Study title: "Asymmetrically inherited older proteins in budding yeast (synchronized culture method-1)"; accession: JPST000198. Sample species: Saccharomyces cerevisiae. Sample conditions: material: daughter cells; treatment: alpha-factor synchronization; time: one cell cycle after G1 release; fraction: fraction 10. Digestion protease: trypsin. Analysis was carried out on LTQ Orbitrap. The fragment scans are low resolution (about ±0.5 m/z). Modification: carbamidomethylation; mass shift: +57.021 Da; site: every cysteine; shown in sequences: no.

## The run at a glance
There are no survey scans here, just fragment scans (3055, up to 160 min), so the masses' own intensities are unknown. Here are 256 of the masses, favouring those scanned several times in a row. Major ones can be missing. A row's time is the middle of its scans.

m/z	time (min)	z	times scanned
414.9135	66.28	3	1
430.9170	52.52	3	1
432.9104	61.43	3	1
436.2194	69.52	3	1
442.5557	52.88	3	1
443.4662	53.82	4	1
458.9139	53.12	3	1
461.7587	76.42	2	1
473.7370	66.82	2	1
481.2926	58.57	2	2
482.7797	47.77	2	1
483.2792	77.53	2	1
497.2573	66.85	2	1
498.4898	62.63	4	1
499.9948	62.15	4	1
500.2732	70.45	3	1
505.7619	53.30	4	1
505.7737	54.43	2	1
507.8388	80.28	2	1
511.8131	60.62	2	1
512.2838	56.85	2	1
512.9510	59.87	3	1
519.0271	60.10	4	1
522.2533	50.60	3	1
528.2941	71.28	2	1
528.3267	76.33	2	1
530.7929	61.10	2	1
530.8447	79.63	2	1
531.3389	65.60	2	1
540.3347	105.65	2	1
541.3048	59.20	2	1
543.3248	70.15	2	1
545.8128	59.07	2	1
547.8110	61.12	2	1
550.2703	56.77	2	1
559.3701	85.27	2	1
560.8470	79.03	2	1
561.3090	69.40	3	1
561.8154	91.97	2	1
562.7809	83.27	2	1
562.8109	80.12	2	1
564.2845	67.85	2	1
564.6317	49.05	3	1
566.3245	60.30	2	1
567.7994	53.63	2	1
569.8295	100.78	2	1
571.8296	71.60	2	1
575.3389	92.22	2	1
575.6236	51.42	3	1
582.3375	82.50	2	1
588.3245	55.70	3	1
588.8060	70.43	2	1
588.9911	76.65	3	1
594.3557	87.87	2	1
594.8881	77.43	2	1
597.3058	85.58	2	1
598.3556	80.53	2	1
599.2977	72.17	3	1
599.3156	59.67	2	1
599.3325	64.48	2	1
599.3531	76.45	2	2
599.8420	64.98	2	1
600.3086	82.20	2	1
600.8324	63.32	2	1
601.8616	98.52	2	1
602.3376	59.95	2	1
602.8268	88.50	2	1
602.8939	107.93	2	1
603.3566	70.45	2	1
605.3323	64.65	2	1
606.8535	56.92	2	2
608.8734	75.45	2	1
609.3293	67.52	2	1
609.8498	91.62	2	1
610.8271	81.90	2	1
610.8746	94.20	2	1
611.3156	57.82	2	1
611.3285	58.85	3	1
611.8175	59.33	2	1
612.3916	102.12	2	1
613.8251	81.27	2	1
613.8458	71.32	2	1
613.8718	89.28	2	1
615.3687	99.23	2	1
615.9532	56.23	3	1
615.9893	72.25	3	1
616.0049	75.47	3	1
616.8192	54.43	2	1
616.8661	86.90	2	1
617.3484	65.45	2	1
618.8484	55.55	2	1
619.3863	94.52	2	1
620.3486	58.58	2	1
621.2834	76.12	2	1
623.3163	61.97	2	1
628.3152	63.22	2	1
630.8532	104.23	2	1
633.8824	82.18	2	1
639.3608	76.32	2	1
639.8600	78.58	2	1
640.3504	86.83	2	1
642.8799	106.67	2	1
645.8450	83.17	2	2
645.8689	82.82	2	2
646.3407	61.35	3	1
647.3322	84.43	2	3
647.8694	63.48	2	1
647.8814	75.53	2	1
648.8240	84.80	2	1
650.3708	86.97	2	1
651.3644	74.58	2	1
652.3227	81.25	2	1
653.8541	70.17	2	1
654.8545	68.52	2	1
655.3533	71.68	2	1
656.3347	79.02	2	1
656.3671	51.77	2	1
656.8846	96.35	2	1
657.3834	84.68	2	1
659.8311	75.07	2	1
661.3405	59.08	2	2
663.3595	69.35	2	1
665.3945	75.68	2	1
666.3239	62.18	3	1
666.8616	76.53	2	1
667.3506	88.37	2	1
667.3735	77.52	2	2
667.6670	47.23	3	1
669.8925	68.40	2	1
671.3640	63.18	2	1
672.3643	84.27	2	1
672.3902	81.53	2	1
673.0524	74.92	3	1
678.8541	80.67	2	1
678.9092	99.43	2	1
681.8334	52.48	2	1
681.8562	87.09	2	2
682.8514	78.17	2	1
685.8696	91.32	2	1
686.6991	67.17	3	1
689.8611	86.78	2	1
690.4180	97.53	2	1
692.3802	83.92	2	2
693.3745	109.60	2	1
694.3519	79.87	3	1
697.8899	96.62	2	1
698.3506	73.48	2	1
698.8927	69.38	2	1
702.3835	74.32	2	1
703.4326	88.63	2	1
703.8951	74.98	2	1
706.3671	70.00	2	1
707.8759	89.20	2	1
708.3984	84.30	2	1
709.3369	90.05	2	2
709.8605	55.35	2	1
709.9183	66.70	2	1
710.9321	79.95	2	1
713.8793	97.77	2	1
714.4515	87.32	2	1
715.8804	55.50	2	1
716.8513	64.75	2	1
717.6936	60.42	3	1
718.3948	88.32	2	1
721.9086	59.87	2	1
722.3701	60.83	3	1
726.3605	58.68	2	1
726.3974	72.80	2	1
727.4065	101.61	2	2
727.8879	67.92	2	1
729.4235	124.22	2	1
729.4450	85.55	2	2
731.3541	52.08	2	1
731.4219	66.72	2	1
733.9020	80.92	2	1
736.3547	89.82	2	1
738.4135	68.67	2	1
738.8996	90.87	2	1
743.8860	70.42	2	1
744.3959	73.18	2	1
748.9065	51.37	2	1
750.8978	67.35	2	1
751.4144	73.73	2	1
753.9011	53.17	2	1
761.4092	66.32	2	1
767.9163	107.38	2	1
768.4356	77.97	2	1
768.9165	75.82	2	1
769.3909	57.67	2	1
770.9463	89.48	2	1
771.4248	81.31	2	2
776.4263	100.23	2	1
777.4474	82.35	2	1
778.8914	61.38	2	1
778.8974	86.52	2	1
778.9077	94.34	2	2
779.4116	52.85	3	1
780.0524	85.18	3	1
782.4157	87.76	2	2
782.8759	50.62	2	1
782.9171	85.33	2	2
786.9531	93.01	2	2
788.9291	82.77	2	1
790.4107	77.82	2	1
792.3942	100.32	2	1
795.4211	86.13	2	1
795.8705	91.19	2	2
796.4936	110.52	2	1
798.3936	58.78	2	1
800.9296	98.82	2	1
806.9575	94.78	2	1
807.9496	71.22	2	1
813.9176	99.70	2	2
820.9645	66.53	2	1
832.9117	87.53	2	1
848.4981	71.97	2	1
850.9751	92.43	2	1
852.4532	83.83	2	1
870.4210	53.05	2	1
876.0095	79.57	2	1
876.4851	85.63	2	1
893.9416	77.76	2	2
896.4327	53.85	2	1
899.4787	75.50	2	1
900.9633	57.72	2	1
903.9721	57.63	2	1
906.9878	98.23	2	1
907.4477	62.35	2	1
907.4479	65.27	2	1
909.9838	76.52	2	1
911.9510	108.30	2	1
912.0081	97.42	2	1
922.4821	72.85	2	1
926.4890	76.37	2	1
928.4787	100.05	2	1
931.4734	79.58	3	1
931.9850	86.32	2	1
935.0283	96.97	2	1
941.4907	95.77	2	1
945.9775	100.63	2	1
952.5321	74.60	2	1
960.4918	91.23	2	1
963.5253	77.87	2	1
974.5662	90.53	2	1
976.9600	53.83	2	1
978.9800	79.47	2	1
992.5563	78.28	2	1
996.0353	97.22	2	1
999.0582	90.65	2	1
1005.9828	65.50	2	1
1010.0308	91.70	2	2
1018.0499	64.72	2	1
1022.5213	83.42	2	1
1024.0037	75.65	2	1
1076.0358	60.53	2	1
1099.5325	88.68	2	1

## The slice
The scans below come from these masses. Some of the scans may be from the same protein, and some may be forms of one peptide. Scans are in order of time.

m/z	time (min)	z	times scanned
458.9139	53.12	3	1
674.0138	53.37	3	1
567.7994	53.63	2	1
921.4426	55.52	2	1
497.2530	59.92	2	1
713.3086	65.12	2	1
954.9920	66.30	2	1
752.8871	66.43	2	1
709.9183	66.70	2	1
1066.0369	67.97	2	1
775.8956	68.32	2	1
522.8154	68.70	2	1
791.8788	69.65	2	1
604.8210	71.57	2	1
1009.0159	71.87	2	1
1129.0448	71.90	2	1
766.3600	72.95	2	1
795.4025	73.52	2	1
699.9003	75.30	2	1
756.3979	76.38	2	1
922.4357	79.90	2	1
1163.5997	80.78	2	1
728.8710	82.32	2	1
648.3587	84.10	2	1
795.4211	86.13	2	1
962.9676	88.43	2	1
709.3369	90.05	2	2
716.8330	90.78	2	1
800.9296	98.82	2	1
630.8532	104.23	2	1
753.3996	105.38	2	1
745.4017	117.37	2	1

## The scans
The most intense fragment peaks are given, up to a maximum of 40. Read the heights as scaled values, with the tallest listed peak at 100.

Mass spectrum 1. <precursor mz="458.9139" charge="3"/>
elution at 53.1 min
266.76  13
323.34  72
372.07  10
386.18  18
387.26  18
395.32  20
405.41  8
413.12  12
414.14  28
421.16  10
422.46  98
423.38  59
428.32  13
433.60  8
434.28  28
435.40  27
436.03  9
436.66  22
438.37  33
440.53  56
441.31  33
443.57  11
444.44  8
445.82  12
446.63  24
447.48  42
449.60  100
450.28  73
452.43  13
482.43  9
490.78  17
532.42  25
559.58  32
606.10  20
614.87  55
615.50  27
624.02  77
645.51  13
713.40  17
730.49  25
Shortlist:
#1 KEIETEIHFTK - 99%
Source protein: Prolyl 3,4-dihydroxylase TPA1 (TPA1, P40032)
Fragment ions: 395.32 is y3, 532.42 is y4, 266.76 is y4^2+, 645.51 is y5, 323.34 is y5^2+, 438.37 is y7^2+, 559.58 is y9^2+, 624.02 is y10^2+, 730.49 is b6, 422.46 is b7^2+, 490.78 is b8^2+, 614.87 is b10^2+, 606.10 is b10-H2O^2+

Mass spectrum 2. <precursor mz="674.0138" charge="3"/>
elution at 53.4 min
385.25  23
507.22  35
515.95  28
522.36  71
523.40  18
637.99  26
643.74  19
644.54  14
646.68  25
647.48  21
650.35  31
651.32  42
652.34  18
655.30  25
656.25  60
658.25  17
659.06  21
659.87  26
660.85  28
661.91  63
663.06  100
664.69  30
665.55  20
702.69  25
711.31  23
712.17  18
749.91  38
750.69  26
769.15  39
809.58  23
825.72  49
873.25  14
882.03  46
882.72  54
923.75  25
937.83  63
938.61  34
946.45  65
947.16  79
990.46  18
Shortlist:
#1 KEILDEFDENHKHPIR - 99%
Source protein: Tryptophan synthase (TRP5, P00931)
Fragment ions: 385.25 is y3, 522.36 is y4, 650.35 is y5, 515.95 is y8^2+, 646.68 is y10^2+, 769.15 is y12^2+, 825.72 is y13^2+, 882.03 is y14^2+, 946.45 is y15^2+, 990.46 is b8, 749.91 is b12^2+, 923.75 is b15^2+, 637.99 is y10-H2O^2+, 809.58 is b13-H2O^2+, 711.31 is y11^2+ or b6-NH3, 523.40 is y4 iso1

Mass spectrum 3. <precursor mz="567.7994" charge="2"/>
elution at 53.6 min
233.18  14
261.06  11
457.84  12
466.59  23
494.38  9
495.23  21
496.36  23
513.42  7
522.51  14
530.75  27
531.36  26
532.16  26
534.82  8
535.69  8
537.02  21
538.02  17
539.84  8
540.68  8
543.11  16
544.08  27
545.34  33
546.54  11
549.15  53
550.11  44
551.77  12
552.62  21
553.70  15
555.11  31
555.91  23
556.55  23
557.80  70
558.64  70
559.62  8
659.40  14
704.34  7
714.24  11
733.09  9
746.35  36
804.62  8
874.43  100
Shortlist:
#1 FIGASEQNIR - 99%
Source protein: Peroxisomal ATPase PEX1 (PEX1, P24004)
Fragment ions: 659.40 is y5, 746.35 is y6, 874.43 is y8, 494.38 is y9^2+, 261.06 is b2, 513.42 is y4-NH3, 233.18 is a2, 558.64 is prec-H2O^2+

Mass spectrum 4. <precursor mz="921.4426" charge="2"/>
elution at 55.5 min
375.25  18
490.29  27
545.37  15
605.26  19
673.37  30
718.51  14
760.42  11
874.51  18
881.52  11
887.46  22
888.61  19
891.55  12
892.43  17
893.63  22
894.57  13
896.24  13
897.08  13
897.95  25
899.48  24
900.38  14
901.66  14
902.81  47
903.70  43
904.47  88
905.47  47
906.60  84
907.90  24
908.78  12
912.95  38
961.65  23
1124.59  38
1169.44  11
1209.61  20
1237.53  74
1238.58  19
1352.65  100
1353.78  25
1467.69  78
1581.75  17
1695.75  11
Shortlist:
#1 RQFIQSNSYIDDNNK - 99%
Source protein: Probable dipeptidyl peptidase 3 (YOL057W, Q08225)
Fragment ions: 375.25 is y3, 490.29 is y4, 605.26 is y5, 718.51 is y6, 881.52 is y7, 1169.44 is y10, 545.37 is b4, 673.37 is b5, 760.42 is b6, 874.51 is b7, 961.65 is b8, 1124.59 is b9, 1237.53 is b10, 1352.65 is b11, 1467.69 is b12, 1581.75 is b13, 1695.75 is b14, 1209.61 is a10, 1238.58 is b10 iso1, 1353.78 is b11 iso1

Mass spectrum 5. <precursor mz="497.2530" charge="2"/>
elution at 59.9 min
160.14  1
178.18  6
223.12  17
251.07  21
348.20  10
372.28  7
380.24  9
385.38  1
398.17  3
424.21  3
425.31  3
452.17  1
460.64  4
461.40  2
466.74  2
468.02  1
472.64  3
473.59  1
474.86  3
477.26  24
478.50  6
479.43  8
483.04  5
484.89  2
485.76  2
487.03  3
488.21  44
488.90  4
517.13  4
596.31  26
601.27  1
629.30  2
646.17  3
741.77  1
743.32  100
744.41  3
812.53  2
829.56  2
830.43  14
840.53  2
Shortlist:
#1 YSFLEGGSK[+6.0201] - 98%
Source protein: 3-isopropylmalate dehydratase (LEU1, P07264)
Fragment ions: 596.31 is y6, 743.32 is y7, 372.28 is y7^2+, 830.43 is y8, 251.07 is b2, 398.17 is b3, 380.24 is b3-H2O, 223.12 is a2 or y2-NH3, 488.21 is prec-H2O^2+, 744.41 is y7 iso1

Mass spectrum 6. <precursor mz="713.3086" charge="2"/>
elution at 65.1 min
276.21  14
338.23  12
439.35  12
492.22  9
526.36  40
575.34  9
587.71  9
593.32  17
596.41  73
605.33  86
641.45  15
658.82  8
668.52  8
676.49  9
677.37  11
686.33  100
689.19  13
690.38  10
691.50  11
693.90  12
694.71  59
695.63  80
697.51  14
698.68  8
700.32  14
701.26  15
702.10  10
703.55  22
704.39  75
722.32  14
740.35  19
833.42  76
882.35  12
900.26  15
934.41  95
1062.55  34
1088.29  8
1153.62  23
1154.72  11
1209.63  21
Shortlist:
#1 SEFQTFCSTYR - 99%
Source protein: Protein MSN5 (MSN5, P52918)
Fragment ions: 338.23 is y2, 439.35 is y3, 526.36 is y4, 686.33 is y5, 833.42 is y6, 934.41 is y7, 1062.55 is y8, 1209.63 is y9, 605.33 is y9^2+, 492.22 is b4, 593.32 is b5, 740.35 is b6, 900.26 is b7, 596.41 is y9-H2O^2+, 575.34 is b5-H2O, 722.32 is b6-H2O, 882.35 is b7-H2O, 704.39 is prec-H2O^2+

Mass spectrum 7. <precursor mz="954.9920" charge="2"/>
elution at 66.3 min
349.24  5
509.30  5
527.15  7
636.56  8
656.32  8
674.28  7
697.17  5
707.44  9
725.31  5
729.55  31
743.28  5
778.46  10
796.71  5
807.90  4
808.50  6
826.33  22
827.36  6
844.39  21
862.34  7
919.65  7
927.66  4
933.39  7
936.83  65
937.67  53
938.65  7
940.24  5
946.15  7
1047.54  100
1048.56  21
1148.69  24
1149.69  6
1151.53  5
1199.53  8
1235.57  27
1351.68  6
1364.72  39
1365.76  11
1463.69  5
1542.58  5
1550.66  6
Shortlist:
#1 SSIASVESTPTAAASSITTK - 99%
Source protein: GTPase-activating protein GYP2 (MDR1, P53258)
Fragment ions: 349.24 is y3, 636.56 is y6, 707.44 is y7, 778.46 is y8, 1047.54 is y11, 1148.69 is y12, 1235.57 is y13, 1364.72 is y14, 1463.69 is y15, 1550.66 is y16, 674.28 is b7, 862.34 is b9, 933.39 is y10-NH3, 527.15 is b6-H2O, 656.32 is b7-H2O, 743.28 is b8-H2O, 844.39 is b9-H2O, 946.15 is prec-H2O^2+, 1048.56 is y11 iso1, 1149.69 is y12 iso1, 1365.76 is y14 iso1

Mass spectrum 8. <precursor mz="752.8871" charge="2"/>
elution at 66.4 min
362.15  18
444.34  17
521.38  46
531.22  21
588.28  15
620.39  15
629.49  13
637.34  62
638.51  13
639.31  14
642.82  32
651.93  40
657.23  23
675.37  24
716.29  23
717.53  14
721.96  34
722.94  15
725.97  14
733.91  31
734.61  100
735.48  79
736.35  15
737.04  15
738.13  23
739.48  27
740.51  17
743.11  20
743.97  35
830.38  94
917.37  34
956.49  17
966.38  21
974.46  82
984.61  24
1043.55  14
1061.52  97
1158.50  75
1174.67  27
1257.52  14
Shortlist:
#1 TTQLSGSPLVNEMK - 99%
Source protein: Phosphopantothenoylcysteine decarboxylase subunit SIS2 (SIS2, P36024)
Fragment ions: 521.38 is y4, 620.39 is y5, 830.38 is y7, 917.37 is y8, 974.46 is y9, 1061.52 is y10, 1174.67 is y11, 651.93 is y12^2+, 444.34 is b4, 531.22 is b5, 588.28 is b6, 675.37 is b7, 984.61 is b10, 716.29 is y6-NH3, 1043.55 is y10-H2O, 657.23 is b7-H2O, 966.38 is b10-H2O, 956.49 is y9-H2O or a10, 743.97 is prec-H2O^2+

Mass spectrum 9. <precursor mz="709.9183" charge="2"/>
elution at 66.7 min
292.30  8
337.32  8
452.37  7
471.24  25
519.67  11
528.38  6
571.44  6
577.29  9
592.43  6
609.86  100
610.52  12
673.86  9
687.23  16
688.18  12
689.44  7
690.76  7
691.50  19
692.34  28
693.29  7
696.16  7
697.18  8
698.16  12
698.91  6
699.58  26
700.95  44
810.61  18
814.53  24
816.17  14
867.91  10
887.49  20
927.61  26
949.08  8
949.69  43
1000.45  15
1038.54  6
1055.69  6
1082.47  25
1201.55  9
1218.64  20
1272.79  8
Shortlist:
#1 TVYQIDK[+6.0201]LDLAK[+6.0201] - 99%
Source protein: ATP-dependent RNA helicase HAS1 (HAS1, Q03532)
Fragment ions: 337.32 is y3, 452.37 is y4, 699.58 is y6, 814.53 is y7, 927.61 is y8, 1055.69 is y9, 528.38 is y9^2+, 1218.64 is y10, 609.86 is y10^2+, 1082.47 is b9, 1038.54 is y9-NH3, 949.69 is b8-H2O, 577.29 is a5, 692.34 is a6, 700.95 is prec-H2O^2+

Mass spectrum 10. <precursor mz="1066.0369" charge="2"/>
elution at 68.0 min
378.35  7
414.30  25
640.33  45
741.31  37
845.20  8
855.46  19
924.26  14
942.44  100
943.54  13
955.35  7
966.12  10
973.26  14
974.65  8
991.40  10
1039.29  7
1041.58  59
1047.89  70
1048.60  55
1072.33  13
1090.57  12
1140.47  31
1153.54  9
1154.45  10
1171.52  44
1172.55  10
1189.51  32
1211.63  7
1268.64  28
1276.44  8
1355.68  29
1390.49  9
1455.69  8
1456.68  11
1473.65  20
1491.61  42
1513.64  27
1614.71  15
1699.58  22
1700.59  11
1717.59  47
Shortlist:
#1 SIMNATGTSGAVVSNTPEPGLK - 99%
Source protein: Phosphopantothenoylcysteine decarboxylase subunit SIS2 (SIS2, P36024)
Fragment ions: 414.30 is y4, 640.33 is y6, 741.31 is y7, 855.46 is y8, 942.44 is y9, 1041.58 is y10, 1140.47 is y11, 1211.63 is y12, 1268.64 is y13, 1355.68 is y14, 1456.68 is y15, 1513.64 is y16, 1614.71 is y17, 966.12 is y20^2+, 991.40 is b11, 1090.57 is b12, 1189.51 is b13, 1276.44 is b14, 1390.49 is b15, 1491.61 is b16, 1717.59 is b18, 845.20 is b9-H2O, 973.26 is b11-H2O, 1072.33 is b12-H2O, 1171.52 is b13-H2O, 1473.65 is b16-H2O, 1699.58 is b18-H2O, 943.54 is y9 iso1, 1700.59 is b18-H2O iso1

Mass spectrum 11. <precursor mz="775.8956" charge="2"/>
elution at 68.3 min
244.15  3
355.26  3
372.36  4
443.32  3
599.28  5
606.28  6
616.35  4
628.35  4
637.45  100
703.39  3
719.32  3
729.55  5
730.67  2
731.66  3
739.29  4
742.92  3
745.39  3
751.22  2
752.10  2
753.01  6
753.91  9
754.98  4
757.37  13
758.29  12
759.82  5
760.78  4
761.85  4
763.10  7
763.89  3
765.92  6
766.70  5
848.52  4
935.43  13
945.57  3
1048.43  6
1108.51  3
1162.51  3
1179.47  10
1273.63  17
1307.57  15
Shortlist:
#1 YNPQLSELYAQPK - 99%
Source protein: Type 2A phosphatase-associated protein 42 (TAP42, Q04372)
Fragment ions: 244.15 is y2, 372.36 is y3, 443.32 is y4, 606.28 is y5, 719.32 is y6, 848.52 is y7, 935.43 is y8, 1048.43 is y9, 1273.63 is y11, 637.45 is y11^2+, 616.35 is b5, 703.39 is b6, 945.57 is b8, 1108.51 is b9, 1179.47 is b10, 1307.57 is b11, 355.26 is y3-NH3, 599.28 is b5-NH3, 1162.51 is b10-NH3

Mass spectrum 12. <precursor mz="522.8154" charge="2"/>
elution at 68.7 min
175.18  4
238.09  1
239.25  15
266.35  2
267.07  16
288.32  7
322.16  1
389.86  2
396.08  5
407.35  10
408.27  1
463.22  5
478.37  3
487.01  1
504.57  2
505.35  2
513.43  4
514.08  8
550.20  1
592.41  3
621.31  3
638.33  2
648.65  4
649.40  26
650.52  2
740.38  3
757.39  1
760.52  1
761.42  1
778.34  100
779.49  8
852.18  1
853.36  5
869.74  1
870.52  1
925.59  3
Shortlist:
#1 VSPTKMIIR - 90%
Source protein: DDK kinase regulatory subunit DBF4 (DBF4, P32325)
Fragment ions: 175.18 is y1, 288.32 is y2, 267.07 is y4^2+, 513.43 is b5, 266.35 is b3-H2O, 740.38 is b7-NH3, 514.08 is prec-H2O^2+

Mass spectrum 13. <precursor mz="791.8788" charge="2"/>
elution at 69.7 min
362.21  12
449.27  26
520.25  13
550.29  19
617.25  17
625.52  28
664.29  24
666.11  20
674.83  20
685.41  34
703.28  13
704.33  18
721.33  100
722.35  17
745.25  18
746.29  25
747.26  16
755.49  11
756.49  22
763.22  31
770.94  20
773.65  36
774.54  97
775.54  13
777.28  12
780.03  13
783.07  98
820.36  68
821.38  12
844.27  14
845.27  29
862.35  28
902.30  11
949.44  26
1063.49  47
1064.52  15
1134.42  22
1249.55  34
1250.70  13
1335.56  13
Shortlist:
#1 SFVWNEVGNTSNTK - 99%
Source protein: Peroxisomal membrane protein PEX31 (PEX31, P53203)
Fragment ions: 362.21 is y3, 449.27 is y4, 550.29 is y5, 664.29 is y6, 721.33 is y7, 820.36 is y8, 949.44 is y9, 1063.49 is y10, 1249.55 is y11, 625.52 is y11^2+, 674.83 is y12^2+, 520.25 is b4, 763.22 is b6, 862.35 is b7, 1134.42 is b10, 1335.56 is b12, 703.28 is y7-H2O, 704.33 is y7-NH3, 617.25 is b5-NH3, 745.25 is b6-H2O, 746.29 is b6-NH3, 845.27 is b7-NH3, 902.30 is b8-NH3, 783.07 is prec-H2O^2+, 722.35 is y7 iso1, 821.38 is y8 iso1, 1064.52 is y10 iso1, 1250.70 is y11 iso1

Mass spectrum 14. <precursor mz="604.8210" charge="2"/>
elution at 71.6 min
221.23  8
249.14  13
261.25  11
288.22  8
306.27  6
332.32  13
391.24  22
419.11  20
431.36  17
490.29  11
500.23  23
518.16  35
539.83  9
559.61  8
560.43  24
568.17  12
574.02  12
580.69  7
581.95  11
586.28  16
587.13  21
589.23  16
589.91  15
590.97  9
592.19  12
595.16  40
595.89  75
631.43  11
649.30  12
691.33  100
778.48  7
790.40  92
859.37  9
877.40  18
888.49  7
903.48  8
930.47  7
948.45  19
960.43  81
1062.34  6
Shortlist:
#1 FTGLVMEVANK - 99%
Source protein: Nuclear import protein MOG1 (MOG1, P47123)
Fragment ions: 261.25 is y2, 332.32 is y3, 431.36 is y4, 560.43 is y5, 691.33 is y6, 790.40 is y7, 903.48 is y8, 960.43 is y9, 249.14 is b2, 306.27 is b3, 419.11 is b4, 518.16 is b5, 649.30 is b6, 778.48 is b7, 877.40 is b8, 948.45 is b9, 1062.34 is b10, 288.22 is b3-H2O, 500.23 is b5-H2O, 631.43 is b6-H2O, 859.37 is b8-H2O, 930.47 is b9-H2O, 221.23 is a2, 391.24 is a4, 490.29 is a5, 595.89 is prec-H2O^2+

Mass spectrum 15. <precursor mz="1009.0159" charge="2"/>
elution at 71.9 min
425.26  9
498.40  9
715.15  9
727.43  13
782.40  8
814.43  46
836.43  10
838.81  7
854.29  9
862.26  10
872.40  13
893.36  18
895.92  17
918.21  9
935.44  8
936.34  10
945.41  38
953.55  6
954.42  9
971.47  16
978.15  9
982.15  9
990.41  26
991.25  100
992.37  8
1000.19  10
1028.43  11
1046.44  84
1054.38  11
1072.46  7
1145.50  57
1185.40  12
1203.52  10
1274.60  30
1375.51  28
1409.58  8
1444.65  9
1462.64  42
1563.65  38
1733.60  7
Shortlist:
#1 IINLTSTEVTMSNDTIHK - 99%
Source protein: Importin subunit beta-2 (KAP104, P38217)
Fragment ions: 498.40 is y4, 727.43 is y6, 814.43 is y7, 945.41 is y8, 1046.44 is y9, 1145.50 is y10, 1274.60 is y11, 1375.51 is y12, 1462.64 is y13, 1563.65 is y14, 782.40 is y14^2+, 838.81 is y15^2+, 895.92 is y16^2+, 872.40 is b8, 971.47 is b9, 1072.46 is b10, 1203.52 is b11, 1028.43 is y9-H2O, 1444.65 is y13-H2O, 854.29 is b8-H2O, 953.55 is b9-H2O, 954.42 is b9-NH3, 1000.19 is prec-H2O^2+

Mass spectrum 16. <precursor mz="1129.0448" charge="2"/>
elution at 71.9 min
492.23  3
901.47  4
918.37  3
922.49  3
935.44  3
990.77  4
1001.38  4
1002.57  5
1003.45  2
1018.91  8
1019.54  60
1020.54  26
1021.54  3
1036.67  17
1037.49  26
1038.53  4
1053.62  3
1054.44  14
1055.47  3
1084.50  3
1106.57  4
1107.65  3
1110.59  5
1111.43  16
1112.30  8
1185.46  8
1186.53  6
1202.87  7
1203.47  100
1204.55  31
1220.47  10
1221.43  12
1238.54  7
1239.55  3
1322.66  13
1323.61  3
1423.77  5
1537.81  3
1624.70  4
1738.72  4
Shortlist:
#1 YNIQNSNTLPSPPGFEGNSSK[+6.0201] - 90%
Source protein: ER membrane protein complex subunit 4 (EMC4, P53073)
Fragment ions: 1322.66 is y13, 1423.77 is y14, 1537.81 is y15, 1624.70 is y16, 1738.72 is y17, 935.44 is b8, 918.37 is b8-NH3, 1323.61 is y13 iso1

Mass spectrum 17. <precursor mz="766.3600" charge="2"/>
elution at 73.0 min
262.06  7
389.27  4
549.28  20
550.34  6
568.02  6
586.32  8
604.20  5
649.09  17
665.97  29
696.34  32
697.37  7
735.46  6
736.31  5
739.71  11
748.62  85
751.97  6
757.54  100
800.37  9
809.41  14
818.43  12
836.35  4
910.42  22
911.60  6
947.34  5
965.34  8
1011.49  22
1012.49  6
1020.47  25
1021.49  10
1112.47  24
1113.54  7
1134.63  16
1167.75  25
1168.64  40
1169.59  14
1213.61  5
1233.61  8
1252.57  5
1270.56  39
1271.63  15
Shortlist:
#1 TCGTTTTLFCLEK - 99%
Source protein: S-adenosylmethionine decarboxylase proenzyme (SPE2, P21182)
Fragment ions: 389.27 is y3, 549.28 is y4, 696.34 is y5, 809.41 is y6, 910.42 is y7, 1011.49 is y8, 1112.47 is y9, 1213.61 is y10, 1270.56 is y11, 262.06 is b2, 836.35 is b8, 1252.57 is y11-H2O, 604.20 is b6-H2O, 818.43 is b8-H2O, 965.34 is b9-H2O, 757.54 is prec-H2O^2+, 550.34 is y4 iso1, 697.37 is y5 iso1, 911.60 is y7 iso1, 1012.49 is y8 iso1, 1113.54 is y9 iso1, 1271.63 is y11 iso1

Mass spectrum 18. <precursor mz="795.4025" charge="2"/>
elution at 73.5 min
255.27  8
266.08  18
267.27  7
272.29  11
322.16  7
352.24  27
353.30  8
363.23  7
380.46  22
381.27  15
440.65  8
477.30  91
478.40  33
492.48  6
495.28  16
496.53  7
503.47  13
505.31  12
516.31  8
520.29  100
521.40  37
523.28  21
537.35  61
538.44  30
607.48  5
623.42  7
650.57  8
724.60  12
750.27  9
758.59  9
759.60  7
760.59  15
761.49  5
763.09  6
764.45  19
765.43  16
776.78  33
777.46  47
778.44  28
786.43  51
Shortlist: not identified

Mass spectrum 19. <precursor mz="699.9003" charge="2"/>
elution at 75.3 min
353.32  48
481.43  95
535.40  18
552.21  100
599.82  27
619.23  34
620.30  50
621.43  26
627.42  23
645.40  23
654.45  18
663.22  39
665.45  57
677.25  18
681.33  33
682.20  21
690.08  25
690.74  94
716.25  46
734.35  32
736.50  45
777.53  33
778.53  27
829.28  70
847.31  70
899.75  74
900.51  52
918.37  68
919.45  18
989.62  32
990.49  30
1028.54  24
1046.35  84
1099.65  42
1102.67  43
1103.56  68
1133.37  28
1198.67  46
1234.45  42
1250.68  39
Shortlist:
#1 TVVAEYAIAQSLK[+6.0201] - 99%
Source protein: ATP-dependent RNA helicase DOB1 (MTR4, P47047)
Fragment ions: 353.32 is y3, 481.43 is y4, 552.21 is y5, 665.45 is y6, 736.50 is y7, 899.75 is y8, 1028.54 is y9, 1099.65 is y10, 1198.67 is y11, 599.82 is y11^2+, 663.22 is b6, 734.35 is b7, 847.31 is b8, 918.37 is b9, 1133.37 is b11, 535.40 is y5-NH3, 645.40 is b6-H2O, 690.74 is prec-H2O^2+, 919.45 is b9 iso1

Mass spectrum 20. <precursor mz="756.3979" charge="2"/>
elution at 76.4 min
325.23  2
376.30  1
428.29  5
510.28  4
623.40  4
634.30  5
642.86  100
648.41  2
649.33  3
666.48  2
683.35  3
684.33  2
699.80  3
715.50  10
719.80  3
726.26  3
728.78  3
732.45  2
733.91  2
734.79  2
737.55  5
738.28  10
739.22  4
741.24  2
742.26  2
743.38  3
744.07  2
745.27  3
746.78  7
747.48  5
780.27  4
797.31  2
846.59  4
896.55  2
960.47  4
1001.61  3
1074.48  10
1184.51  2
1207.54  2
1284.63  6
Shortlist:
#1 INPLNNMPELAASK - 99%
Source protein: Holocytochrome-c synthase (CYC3, P06182)
Fragment ions: 376.30 is y4, 715.50 is y7, 960.47 is y9, 1074.48 is y10, 1284.63 is y12, 642.86 is y12^2+, 699.80 is y13^2+, 325.23 is b3, 666.48 is b6, 797.31 is b7, 1207.54 is b11, 648.41 is b6-H2O, 649.33 is b6-NH3, 780.27 is b7-NH3, 747.48 is prec-H2O^2+

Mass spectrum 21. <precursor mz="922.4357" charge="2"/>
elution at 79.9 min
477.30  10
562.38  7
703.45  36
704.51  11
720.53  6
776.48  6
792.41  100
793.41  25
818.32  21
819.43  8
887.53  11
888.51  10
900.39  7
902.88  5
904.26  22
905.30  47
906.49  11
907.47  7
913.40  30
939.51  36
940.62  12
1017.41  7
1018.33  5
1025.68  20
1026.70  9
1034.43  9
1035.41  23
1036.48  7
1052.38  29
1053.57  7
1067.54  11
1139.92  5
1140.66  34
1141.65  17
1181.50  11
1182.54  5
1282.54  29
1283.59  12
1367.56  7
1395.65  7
Shortlist:
#1 FSDVITNQFPSMTNSR - 90%
Source protein: Zinc finger protein MSN2 (MSN2, P33748)
Fragment ions: 477.30 is y4, 792.41 is y7, 939.51 is y8, 1067.54 is y9, 1181.50 is y10, 1282.54 is y11, 1395.65 is y12, 562.38 is b5, 905.30 is b8, 1052.38 is b9, 1367.56 is b12, 887.53 is b8-H2O, 1034.43 is b9-H2O, 1035.41 is b9-NH3, 913.40 is prec-H2O^2+, 793.41 is y7 iso1, 906.49 is b8 iso1, 940.62 is y8 iso1, 1036.48 is b9-NH3 iso1, 1053.57 is b9 iso1, 1182.54 is y10 iso1, 1283.59 is y11 iso1

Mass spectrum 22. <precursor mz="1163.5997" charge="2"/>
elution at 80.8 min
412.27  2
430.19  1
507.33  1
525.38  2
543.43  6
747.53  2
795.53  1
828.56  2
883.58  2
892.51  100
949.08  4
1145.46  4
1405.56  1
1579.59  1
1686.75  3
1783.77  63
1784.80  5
Shortlist:
#1 SSAIAIPPPSPASSTNTPNLFEK - 90%
Source protein: Protein SDS24 (SDS24, P38314)
Fragment ions: 1686.75 is y16, 1783.77 is y17, 892.51 is y17^2+, 949.08 is y18^2+, 430.19 is b5, 543.43 is b6, 1579.59 is b17, 412.27 is b5-H2O, 525.38 is b6-H2O, 1784.80 is y17 iso1

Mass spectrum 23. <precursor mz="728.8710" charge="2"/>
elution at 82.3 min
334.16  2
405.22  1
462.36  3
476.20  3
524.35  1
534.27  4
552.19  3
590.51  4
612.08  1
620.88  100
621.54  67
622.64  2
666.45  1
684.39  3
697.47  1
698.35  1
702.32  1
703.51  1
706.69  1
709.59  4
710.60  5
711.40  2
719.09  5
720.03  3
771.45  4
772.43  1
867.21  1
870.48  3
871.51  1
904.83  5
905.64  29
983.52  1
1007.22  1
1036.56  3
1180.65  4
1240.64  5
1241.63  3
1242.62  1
Shortlist:
#1 FEGSMPVLQTWR[+6.0201] - 85%
#2 other - 15%
Source protein: Phosphoglycerate mutase 3 (GPM3, Q12326)
Fragment ions: 709.59 is y5, 905.64 is y7, 1036.56 is y8, 1180.65 is y10, 334.16 is b3, 552.19 is b5, 534.27 is b5-H2O

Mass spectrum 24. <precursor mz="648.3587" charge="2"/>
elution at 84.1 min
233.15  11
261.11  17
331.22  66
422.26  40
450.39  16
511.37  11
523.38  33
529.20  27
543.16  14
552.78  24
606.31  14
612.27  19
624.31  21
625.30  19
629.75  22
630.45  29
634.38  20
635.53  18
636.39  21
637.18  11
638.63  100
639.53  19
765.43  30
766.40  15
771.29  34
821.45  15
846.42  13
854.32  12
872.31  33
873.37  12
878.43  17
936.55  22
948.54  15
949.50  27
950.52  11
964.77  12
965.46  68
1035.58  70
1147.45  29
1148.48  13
Shortlist:
#1 FIVDGQWLPSK[+6.0201] - 99%
Source protein: Signal transduction protein MDG1 (MDG1, P53885)
Fragment ions: 450.39 is y4, 636.39 is y5, 821.45 is y7, 936.55 is y8, 1035.58 is y9, 261.11 is b2, 846.42 is b7, 233.15 is a2

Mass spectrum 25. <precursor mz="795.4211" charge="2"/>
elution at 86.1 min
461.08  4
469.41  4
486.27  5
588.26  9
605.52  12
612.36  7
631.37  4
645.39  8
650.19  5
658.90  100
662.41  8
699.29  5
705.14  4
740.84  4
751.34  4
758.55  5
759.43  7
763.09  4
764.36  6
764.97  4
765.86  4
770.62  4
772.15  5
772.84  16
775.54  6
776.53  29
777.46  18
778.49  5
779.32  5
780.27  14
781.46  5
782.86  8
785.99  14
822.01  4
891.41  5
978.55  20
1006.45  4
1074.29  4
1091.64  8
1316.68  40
Shortlist:
#1 LCPQISFLDQQLK - 99%
Source protein: Protein SHQ1 (SHQ1, P40486)
Fragment ions: 631.37 is y5, 891.41 is y7, 978.55 is y8, 1091.64 is y9, 1316.68 is y11, 658.90 is y11^2+, 612.36 is b5, 699.29 is b6

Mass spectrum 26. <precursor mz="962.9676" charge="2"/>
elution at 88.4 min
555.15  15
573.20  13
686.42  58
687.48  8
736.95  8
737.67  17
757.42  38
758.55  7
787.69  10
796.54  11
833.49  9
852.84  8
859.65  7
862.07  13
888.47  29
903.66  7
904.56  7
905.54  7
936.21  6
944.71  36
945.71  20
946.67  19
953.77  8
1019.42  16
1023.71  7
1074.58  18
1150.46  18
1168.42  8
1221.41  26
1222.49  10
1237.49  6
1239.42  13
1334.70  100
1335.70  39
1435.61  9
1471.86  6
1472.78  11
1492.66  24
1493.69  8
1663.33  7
Shortlist:
#1 TTMVGTPYWMAPEVVSR - 99%
Source protein: Serine/threonine-protein kinase STE20 (STE20, Q03497)
Fragment ions: 686.42 is y6, 757.42 is y7, 888.47 is y8, 1074.58 is y9, 1237.49 is y10, 1334.70 is y11, 1435.61 is y12, 1492.66 is y13, 796.54 is y14^2+, 862.07 is y15^2+, 1168.42 is b10, 1239.42 is b11, 852.84 is y15-H2O^2+, 903.66 is y16-H2O^2+, 573.20 is b6-H2O, 833.49 is b8-H2O, 1019.42 is b9-H2O, 1150.46 is b10-H2O, 687.48 is y6 iso1, 758.55 is y7 iso1, 1335.70 is y11 iso1, 1493.69 is y13 iso1

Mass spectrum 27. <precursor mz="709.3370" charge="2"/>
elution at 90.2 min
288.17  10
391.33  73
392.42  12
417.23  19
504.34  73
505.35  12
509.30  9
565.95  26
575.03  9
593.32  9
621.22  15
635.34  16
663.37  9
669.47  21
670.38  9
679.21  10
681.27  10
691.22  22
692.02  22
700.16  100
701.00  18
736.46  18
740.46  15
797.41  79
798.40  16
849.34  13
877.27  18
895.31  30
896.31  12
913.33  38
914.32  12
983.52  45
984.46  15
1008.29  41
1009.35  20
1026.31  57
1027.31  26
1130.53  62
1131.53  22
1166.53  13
Shortlist:
#1 WTFWGACLQDK[+6.0201] - 99%
Source protein: Protein SUR7 (SUR7, P54003)
Fragment ions: 509.30 is y4, 669.47 is y5, 740.46 is y6, 797.41 is y7, 983.52 is y8, 1130.53 is y9, 565.95 is y9^2+, 288.17 is b2, 621.22 is b4, 417.23 is b3-H2O, 593.32 is a4, 700.16 is prec-H2O^2+, 670.38 is y5 iso1, 798.40 is y7 iso1, 984.46 is y8 iso1, 1131.53 is y9 iso1

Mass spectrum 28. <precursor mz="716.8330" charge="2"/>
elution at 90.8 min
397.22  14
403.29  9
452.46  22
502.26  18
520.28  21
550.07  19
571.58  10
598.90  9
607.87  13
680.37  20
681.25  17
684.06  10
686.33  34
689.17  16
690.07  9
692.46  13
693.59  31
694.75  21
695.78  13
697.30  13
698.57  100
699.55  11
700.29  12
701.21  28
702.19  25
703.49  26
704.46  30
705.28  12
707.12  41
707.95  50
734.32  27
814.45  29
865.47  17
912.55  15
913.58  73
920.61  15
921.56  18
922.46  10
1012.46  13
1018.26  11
Shortlist:
#1 EYQFMSMLYSK[+6.0201] - 65%
#2 other - 35%
Source protein: Serine/threonine-protein kinase RIO2 (RIO2, P40160), if the peptide is right
Fragment ions: 403.29 is y3, 734.32 is y6, 865.47 is y7, 1012.46 is y8 or b8-H2O, 707.95 is prec-H2O^2+

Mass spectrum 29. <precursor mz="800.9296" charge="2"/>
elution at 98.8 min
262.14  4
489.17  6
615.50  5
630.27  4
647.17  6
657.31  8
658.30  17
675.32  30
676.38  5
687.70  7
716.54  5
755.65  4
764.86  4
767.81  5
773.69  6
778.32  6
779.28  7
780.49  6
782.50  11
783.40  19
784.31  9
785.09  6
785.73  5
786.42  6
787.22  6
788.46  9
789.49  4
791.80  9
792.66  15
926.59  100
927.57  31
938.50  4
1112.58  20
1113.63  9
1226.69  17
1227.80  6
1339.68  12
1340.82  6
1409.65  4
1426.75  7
Shortlist:
#1 TCLNWPLTEVIVR - 99%
Source protein: Protein MSN5 (MSN5, P52918)
Fragment ions: 615.50 is y5, 716.54 is y6, 926.59 is y8, 1112.58 is y9, 1226.69 is y10, 1339.68 is y11, 262.14 is b2, 489.17 is b4, 675.32 is b5, 1426.75 is b12, 657.31 is b5-H2O, 658.30 is b5-NH3, 1409.65 is b12-NH3, 647.17 is a5, 791.80 is prec-H2O^2+, 792.66 is prec-NH3^2+, 676.38 is b5 iso1, 927.57 is y8 iso1, 1113.63 is y9 iso1, 1227.80 is y10 iso1, 1340.82 is y11 iso1

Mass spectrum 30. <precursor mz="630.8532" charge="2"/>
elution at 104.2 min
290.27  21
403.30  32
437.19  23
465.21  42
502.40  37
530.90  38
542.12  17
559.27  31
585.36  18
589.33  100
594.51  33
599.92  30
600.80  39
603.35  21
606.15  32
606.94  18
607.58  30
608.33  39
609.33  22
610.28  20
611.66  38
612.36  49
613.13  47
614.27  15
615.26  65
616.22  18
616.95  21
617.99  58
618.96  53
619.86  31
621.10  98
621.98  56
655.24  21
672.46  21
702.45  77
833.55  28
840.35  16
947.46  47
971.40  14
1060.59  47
Shortlist:
#1 SILNMLSVIDR - 99%
Source protein: Hsp70/Hsp90 co-chaperone CNS1 (CNS1, P33313)
Fragment ions: 290.27 is y2, 403.30 is y3, 502.40 is y4, 589.33 is y5, 702.45 is y6, 833.55 is y7, 947.46 is y8, 1060.59 is y9, 530.90 is y9^2+, 559.27 is b5, 672.46 is b6

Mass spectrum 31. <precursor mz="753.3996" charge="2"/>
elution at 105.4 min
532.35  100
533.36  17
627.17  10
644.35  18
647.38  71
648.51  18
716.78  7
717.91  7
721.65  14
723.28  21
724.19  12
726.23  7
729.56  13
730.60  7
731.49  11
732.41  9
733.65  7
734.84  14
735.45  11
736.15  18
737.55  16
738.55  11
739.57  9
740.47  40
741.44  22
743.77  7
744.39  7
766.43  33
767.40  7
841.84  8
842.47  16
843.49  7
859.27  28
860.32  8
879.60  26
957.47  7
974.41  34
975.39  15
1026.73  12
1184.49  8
Shortlist:
#1 AFNM[+15.9949]FILDPIFR[+6.0201] - 70%
#2 other - 30%
Source protein: Elongation factor 2 (EFT1, P32324), if the peptide is right
Fragment ions: 766.43 is y6, 879.60 is y7, 1026.73 is y8, 644.35 is y10^2+, 717.91 is y11^2+, 627.17 is b5, 740.47 is b6, 723.28 is b6-NH3, 744.39 is prec-H2O^2+, 724.19 is b6-NH3 iso1, 741.44 is b6 iso1, 767.40 is y6 iso1

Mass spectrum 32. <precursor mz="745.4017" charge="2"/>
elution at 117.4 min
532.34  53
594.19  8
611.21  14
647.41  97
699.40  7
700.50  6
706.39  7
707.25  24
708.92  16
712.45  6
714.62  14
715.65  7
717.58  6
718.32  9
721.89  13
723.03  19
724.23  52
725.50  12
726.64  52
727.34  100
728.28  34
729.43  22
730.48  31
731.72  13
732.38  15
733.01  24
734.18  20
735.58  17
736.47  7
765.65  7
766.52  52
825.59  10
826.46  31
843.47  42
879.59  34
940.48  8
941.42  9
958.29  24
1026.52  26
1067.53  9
Shortlist:
#1 AFNMFILDPIFR[+6.0201] - 50%
#2 other - 50%
Source protein: Elongation factor 2 (EFT1, P32324), if the peptide is right
Fragment ions: 766.52 is y6, 879.59 is y7, 1026.52 is y8, 611.21 is b5, 724.23 is b6, 594.19 is b5-NH3, 706.39 is b6-H2O, 707.25 is b6-NH3

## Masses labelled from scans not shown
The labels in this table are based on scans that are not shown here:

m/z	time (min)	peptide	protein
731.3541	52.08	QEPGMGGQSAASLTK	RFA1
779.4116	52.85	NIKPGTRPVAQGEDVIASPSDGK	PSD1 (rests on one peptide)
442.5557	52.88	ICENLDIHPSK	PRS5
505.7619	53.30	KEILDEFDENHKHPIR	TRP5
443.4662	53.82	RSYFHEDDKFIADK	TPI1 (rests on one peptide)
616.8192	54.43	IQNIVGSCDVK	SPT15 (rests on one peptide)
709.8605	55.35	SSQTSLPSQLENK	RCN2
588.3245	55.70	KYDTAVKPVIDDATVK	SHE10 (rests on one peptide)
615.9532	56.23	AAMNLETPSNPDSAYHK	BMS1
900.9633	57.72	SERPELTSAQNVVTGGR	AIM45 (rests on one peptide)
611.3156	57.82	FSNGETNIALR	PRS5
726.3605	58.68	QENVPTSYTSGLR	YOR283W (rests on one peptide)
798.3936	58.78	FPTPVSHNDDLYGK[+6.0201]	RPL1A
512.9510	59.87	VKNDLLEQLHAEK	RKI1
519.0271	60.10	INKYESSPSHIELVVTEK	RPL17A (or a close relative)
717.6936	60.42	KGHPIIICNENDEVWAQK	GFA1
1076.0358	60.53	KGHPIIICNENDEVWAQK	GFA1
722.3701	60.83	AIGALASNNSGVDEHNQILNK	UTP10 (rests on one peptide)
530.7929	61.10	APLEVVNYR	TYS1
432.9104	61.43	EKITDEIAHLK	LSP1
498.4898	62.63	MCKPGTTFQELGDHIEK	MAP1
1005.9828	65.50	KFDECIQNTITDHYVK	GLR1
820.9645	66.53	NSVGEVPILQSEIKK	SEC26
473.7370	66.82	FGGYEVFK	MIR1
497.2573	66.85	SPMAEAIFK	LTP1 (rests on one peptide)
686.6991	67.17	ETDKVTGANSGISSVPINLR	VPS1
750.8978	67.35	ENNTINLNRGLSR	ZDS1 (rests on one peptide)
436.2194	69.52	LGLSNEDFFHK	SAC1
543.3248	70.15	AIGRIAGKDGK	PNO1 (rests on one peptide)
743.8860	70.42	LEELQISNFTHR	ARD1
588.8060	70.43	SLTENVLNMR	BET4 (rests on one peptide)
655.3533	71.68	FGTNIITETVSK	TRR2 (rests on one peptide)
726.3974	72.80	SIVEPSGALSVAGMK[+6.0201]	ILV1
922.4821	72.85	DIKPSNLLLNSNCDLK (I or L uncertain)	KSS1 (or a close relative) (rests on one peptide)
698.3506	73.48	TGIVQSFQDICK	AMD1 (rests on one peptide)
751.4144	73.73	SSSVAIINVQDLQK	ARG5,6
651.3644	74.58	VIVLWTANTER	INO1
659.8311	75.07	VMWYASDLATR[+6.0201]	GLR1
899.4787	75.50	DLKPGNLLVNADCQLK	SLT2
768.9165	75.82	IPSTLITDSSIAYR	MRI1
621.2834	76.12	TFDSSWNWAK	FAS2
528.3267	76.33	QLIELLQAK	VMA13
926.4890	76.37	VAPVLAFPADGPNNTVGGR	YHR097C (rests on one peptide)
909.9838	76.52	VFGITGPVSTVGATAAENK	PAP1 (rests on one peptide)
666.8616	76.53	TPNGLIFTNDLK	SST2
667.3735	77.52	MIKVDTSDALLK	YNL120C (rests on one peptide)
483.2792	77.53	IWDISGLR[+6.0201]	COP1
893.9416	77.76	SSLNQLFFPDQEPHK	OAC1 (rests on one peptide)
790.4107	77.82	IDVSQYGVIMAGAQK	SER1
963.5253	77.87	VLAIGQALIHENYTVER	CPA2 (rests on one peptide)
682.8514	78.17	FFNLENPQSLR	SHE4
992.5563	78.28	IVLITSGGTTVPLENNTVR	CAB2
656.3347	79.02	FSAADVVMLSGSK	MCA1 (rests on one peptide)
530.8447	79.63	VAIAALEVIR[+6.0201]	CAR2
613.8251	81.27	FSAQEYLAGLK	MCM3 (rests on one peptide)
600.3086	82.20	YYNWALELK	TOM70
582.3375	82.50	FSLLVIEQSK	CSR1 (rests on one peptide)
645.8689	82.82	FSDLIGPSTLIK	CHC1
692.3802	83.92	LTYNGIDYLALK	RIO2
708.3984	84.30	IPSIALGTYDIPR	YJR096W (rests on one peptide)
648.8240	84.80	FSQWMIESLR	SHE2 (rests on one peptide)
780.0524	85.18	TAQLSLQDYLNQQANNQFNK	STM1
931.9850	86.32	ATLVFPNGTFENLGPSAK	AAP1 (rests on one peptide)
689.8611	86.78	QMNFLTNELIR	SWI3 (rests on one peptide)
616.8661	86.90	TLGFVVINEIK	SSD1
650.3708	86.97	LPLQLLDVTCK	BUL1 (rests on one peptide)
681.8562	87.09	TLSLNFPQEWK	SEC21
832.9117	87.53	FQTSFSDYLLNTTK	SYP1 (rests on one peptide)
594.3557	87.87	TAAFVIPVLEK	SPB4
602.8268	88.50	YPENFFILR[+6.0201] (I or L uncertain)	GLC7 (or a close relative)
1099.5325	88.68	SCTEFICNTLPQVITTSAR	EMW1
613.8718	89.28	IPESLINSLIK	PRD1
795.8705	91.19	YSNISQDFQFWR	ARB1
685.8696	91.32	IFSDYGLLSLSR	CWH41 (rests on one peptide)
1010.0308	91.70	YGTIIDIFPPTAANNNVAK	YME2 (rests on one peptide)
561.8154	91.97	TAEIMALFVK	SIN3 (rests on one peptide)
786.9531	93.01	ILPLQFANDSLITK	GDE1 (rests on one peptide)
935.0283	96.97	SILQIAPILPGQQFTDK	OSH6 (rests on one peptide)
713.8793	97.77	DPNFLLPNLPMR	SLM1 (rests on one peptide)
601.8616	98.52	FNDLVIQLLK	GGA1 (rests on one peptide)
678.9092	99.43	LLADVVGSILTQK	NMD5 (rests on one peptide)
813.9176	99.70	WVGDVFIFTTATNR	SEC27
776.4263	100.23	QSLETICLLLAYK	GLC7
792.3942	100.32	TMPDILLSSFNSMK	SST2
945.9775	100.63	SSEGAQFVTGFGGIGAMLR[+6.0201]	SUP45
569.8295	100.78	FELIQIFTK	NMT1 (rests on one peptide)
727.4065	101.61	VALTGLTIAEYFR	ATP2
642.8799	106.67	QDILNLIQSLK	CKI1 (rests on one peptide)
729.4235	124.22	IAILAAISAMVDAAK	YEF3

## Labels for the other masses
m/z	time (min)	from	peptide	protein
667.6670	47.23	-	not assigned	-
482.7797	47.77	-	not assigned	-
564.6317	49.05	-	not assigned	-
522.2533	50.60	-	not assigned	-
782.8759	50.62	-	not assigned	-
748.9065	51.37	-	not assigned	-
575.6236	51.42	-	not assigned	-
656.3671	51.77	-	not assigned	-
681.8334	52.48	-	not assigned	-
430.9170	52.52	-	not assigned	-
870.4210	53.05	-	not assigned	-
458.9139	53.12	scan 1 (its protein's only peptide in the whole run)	KEIETEIHFTK	TPA1 (rests on one peptide)
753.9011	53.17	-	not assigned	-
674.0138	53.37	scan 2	KEILDEFDENHKHPIR	TRP5
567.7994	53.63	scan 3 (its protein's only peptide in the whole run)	FIGASEQNIR	PEX1 (rests on one peptide)
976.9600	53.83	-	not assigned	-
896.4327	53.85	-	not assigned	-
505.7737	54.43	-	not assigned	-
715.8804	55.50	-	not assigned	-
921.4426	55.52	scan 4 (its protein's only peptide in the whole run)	RQFIQSNSYIDDNNK	YOL057W (rests on one peptide)
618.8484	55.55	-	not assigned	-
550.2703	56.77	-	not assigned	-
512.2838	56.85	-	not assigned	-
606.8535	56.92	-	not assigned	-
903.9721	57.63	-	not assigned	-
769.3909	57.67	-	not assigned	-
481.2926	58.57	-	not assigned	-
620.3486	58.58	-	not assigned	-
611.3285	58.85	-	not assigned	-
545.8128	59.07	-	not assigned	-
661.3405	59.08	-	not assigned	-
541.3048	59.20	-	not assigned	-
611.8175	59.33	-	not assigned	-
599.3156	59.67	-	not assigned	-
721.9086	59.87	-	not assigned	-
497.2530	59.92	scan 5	YSFLEGGSK[+6.0201]	LEU1
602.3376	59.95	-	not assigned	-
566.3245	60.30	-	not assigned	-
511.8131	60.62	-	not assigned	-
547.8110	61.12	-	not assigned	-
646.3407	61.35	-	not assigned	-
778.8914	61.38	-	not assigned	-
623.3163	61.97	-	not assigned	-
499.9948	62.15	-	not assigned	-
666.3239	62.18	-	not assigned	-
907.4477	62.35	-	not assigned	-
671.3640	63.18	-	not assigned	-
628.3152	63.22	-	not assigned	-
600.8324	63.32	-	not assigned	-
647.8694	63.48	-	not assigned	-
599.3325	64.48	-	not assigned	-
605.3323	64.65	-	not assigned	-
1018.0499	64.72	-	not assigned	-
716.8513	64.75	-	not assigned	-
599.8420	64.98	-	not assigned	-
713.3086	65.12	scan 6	SEFQTFCSTYR	MSN5
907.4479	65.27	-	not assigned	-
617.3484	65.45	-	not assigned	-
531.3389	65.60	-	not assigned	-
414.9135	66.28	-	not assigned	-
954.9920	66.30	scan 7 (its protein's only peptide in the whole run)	SSIASVESTPTAAASSITTK	MDR1 (rests on one peptide)
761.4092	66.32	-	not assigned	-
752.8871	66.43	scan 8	TTQLSGSPLVNEMK	SIS2
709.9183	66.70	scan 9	TVYQIDK[+6.0201]LDLAK[+6.0201]	HAS1
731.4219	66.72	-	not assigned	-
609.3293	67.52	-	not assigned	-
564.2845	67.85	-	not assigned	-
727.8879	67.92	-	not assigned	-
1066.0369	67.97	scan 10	SIMNATGTSGAVVSNTPEPGLK	SIS2
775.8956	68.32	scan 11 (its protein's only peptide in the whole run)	YNPQLSELYAQPK	TAP42 (rests on one peptide)
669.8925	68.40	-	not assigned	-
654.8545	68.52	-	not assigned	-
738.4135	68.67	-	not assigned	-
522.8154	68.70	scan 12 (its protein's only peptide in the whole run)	VSPTKMIIR	DBF4 (rests on one peptide)
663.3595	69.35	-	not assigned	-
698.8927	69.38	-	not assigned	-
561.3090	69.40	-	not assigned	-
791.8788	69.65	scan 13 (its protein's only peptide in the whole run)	SFVWNEVGNTSNTK	PEX31 (rests on one peptide)
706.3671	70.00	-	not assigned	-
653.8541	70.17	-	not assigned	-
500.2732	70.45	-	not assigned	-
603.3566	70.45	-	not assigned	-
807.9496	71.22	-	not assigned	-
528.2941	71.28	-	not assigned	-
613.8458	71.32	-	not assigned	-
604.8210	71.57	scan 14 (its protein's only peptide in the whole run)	FTGLVMEVANK	MOG1 (rests on one peptide)
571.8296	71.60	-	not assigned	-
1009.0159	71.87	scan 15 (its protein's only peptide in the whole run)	IINLTSTEVTMSNDTIHK	KAP104 (rests on one peptide)
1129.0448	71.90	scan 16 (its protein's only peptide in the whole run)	YNIQNSNTLPSPPGFEGNSSK[+6.0201]	EMC4 (rests on one peptide)
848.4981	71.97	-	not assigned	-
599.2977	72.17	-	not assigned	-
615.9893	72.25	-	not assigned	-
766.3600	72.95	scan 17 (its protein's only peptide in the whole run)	TCGTTTTLFCLEK	SPE2 (rests on one peptide)
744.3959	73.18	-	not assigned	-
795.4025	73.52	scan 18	not assigned	-
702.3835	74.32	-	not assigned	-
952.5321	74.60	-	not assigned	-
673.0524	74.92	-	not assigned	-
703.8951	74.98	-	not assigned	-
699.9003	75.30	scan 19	TVVAEYAIAQSLK[+6.0201]	MTR4
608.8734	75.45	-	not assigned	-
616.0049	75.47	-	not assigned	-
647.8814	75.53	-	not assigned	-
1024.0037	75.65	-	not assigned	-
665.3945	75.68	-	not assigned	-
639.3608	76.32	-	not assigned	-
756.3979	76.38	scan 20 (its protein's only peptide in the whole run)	INPLNNMPELAASK	CYC3 (rests on one peptide)
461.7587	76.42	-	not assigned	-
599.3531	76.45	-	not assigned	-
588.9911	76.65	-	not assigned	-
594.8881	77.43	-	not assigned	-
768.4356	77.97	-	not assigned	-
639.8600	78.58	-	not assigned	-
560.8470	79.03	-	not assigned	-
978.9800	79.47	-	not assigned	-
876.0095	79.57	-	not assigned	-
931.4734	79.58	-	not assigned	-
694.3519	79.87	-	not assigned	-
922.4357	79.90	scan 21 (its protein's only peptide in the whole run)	FSDVITNQFPSMTNSR	MSN2 (rests on one peptide)
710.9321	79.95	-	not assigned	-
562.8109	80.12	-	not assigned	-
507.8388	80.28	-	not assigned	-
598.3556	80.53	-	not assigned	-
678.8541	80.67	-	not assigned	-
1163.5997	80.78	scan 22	SSAIAIPPPSPASSTNTPNLFEK	SDS24
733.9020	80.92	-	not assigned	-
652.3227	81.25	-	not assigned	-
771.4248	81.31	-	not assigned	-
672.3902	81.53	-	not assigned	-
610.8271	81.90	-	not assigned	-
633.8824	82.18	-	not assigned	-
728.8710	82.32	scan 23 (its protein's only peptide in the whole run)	FEGSMPVLQTWR[+6.0201]	GPM3 (rests on one peptide)
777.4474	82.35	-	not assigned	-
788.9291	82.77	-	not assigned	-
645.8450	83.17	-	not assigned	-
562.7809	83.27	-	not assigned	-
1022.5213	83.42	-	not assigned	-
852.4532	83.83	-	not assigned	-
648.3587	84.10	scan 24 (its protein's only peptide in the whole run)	FIVDGQWLPSK[+6.0201]	MDG1 (rests on one peptide)
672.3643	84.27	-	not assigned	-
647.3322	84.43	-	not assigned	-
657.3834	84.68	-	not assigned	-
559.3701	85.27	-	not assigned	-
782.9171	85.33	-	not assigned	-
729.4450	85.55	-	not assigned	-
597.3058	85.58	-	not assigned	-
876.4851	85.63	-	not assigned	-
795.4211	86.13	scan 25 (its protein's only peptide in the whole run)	LCPQISFLDQQLK	SHQ1 (rests on one peptide)
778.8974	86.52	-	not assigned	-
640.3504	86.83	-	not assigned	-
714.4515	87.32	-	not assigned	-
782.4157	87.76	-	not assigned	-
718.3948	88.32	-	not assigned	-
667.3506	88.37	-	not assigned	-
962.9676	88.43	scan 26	TTMVGTPYWMAPEVVSR	STE20
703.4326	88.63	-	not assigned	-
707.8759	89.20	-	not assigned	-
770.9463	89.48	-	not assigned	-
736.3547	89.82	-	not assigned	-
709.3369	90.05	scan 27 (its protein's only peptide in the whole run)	WTFWGACLQDK[+6.0201]	SUR7 (rests on one peptide)
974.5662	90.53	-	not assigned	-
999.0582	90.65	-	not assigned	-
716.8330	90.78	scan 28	EYQFMSMLYSK[+6.0201] (uncertain)	RIO2, if the peptide is right
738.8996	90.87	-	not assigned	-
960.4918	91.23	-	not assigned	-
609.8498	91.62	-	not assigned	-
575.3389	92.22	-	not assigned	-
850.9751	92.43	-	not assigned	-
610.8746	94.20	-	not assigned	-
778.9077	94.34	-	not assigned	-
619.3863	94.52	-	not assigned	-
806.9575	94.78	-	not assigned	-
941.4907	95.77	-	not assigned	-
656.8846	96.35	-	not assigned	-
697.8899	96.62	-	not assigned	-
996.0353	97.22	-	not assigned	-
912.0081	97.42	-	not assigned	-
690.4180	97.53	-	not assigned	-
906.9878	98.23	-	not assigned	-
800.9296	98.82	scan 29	TCLNWPLTEVIVR	MSN5
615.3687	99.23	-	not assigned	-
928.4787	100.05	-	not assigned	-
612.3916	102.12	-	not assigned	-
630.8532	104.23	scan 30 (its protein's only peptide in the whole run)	SILNMLSVIDR	CNS1 (rests on one peptide)
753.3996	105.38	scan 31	AFNM[+15.9949]FILDPIFR[+6.0201] (uncertain)	EFT1, if the peptide is right
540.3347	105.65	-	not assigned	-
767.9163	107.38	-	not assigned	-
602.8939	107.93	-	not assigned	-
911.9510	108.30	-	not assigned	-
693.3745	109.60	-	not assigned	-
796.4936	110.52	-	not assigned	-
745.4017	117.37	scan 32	AFNMFILDPIFR[+6.0201] (only a guess)	EFT1, if the peptide is right

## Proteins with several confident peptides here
- Scans 6 and 29: 2 peptides of Protein MSN5 (MSN5, P52918). These scans cover residues 249-261 and 440-450 of its 1224 residues.
- Scans 8 and 10: 2 peptides of Phosphopantothenoylcysteine decarboxylase subunit SIS2 (SIS2, P36024). These scans cover residues 69-90 and 149-162 of its 562 residues.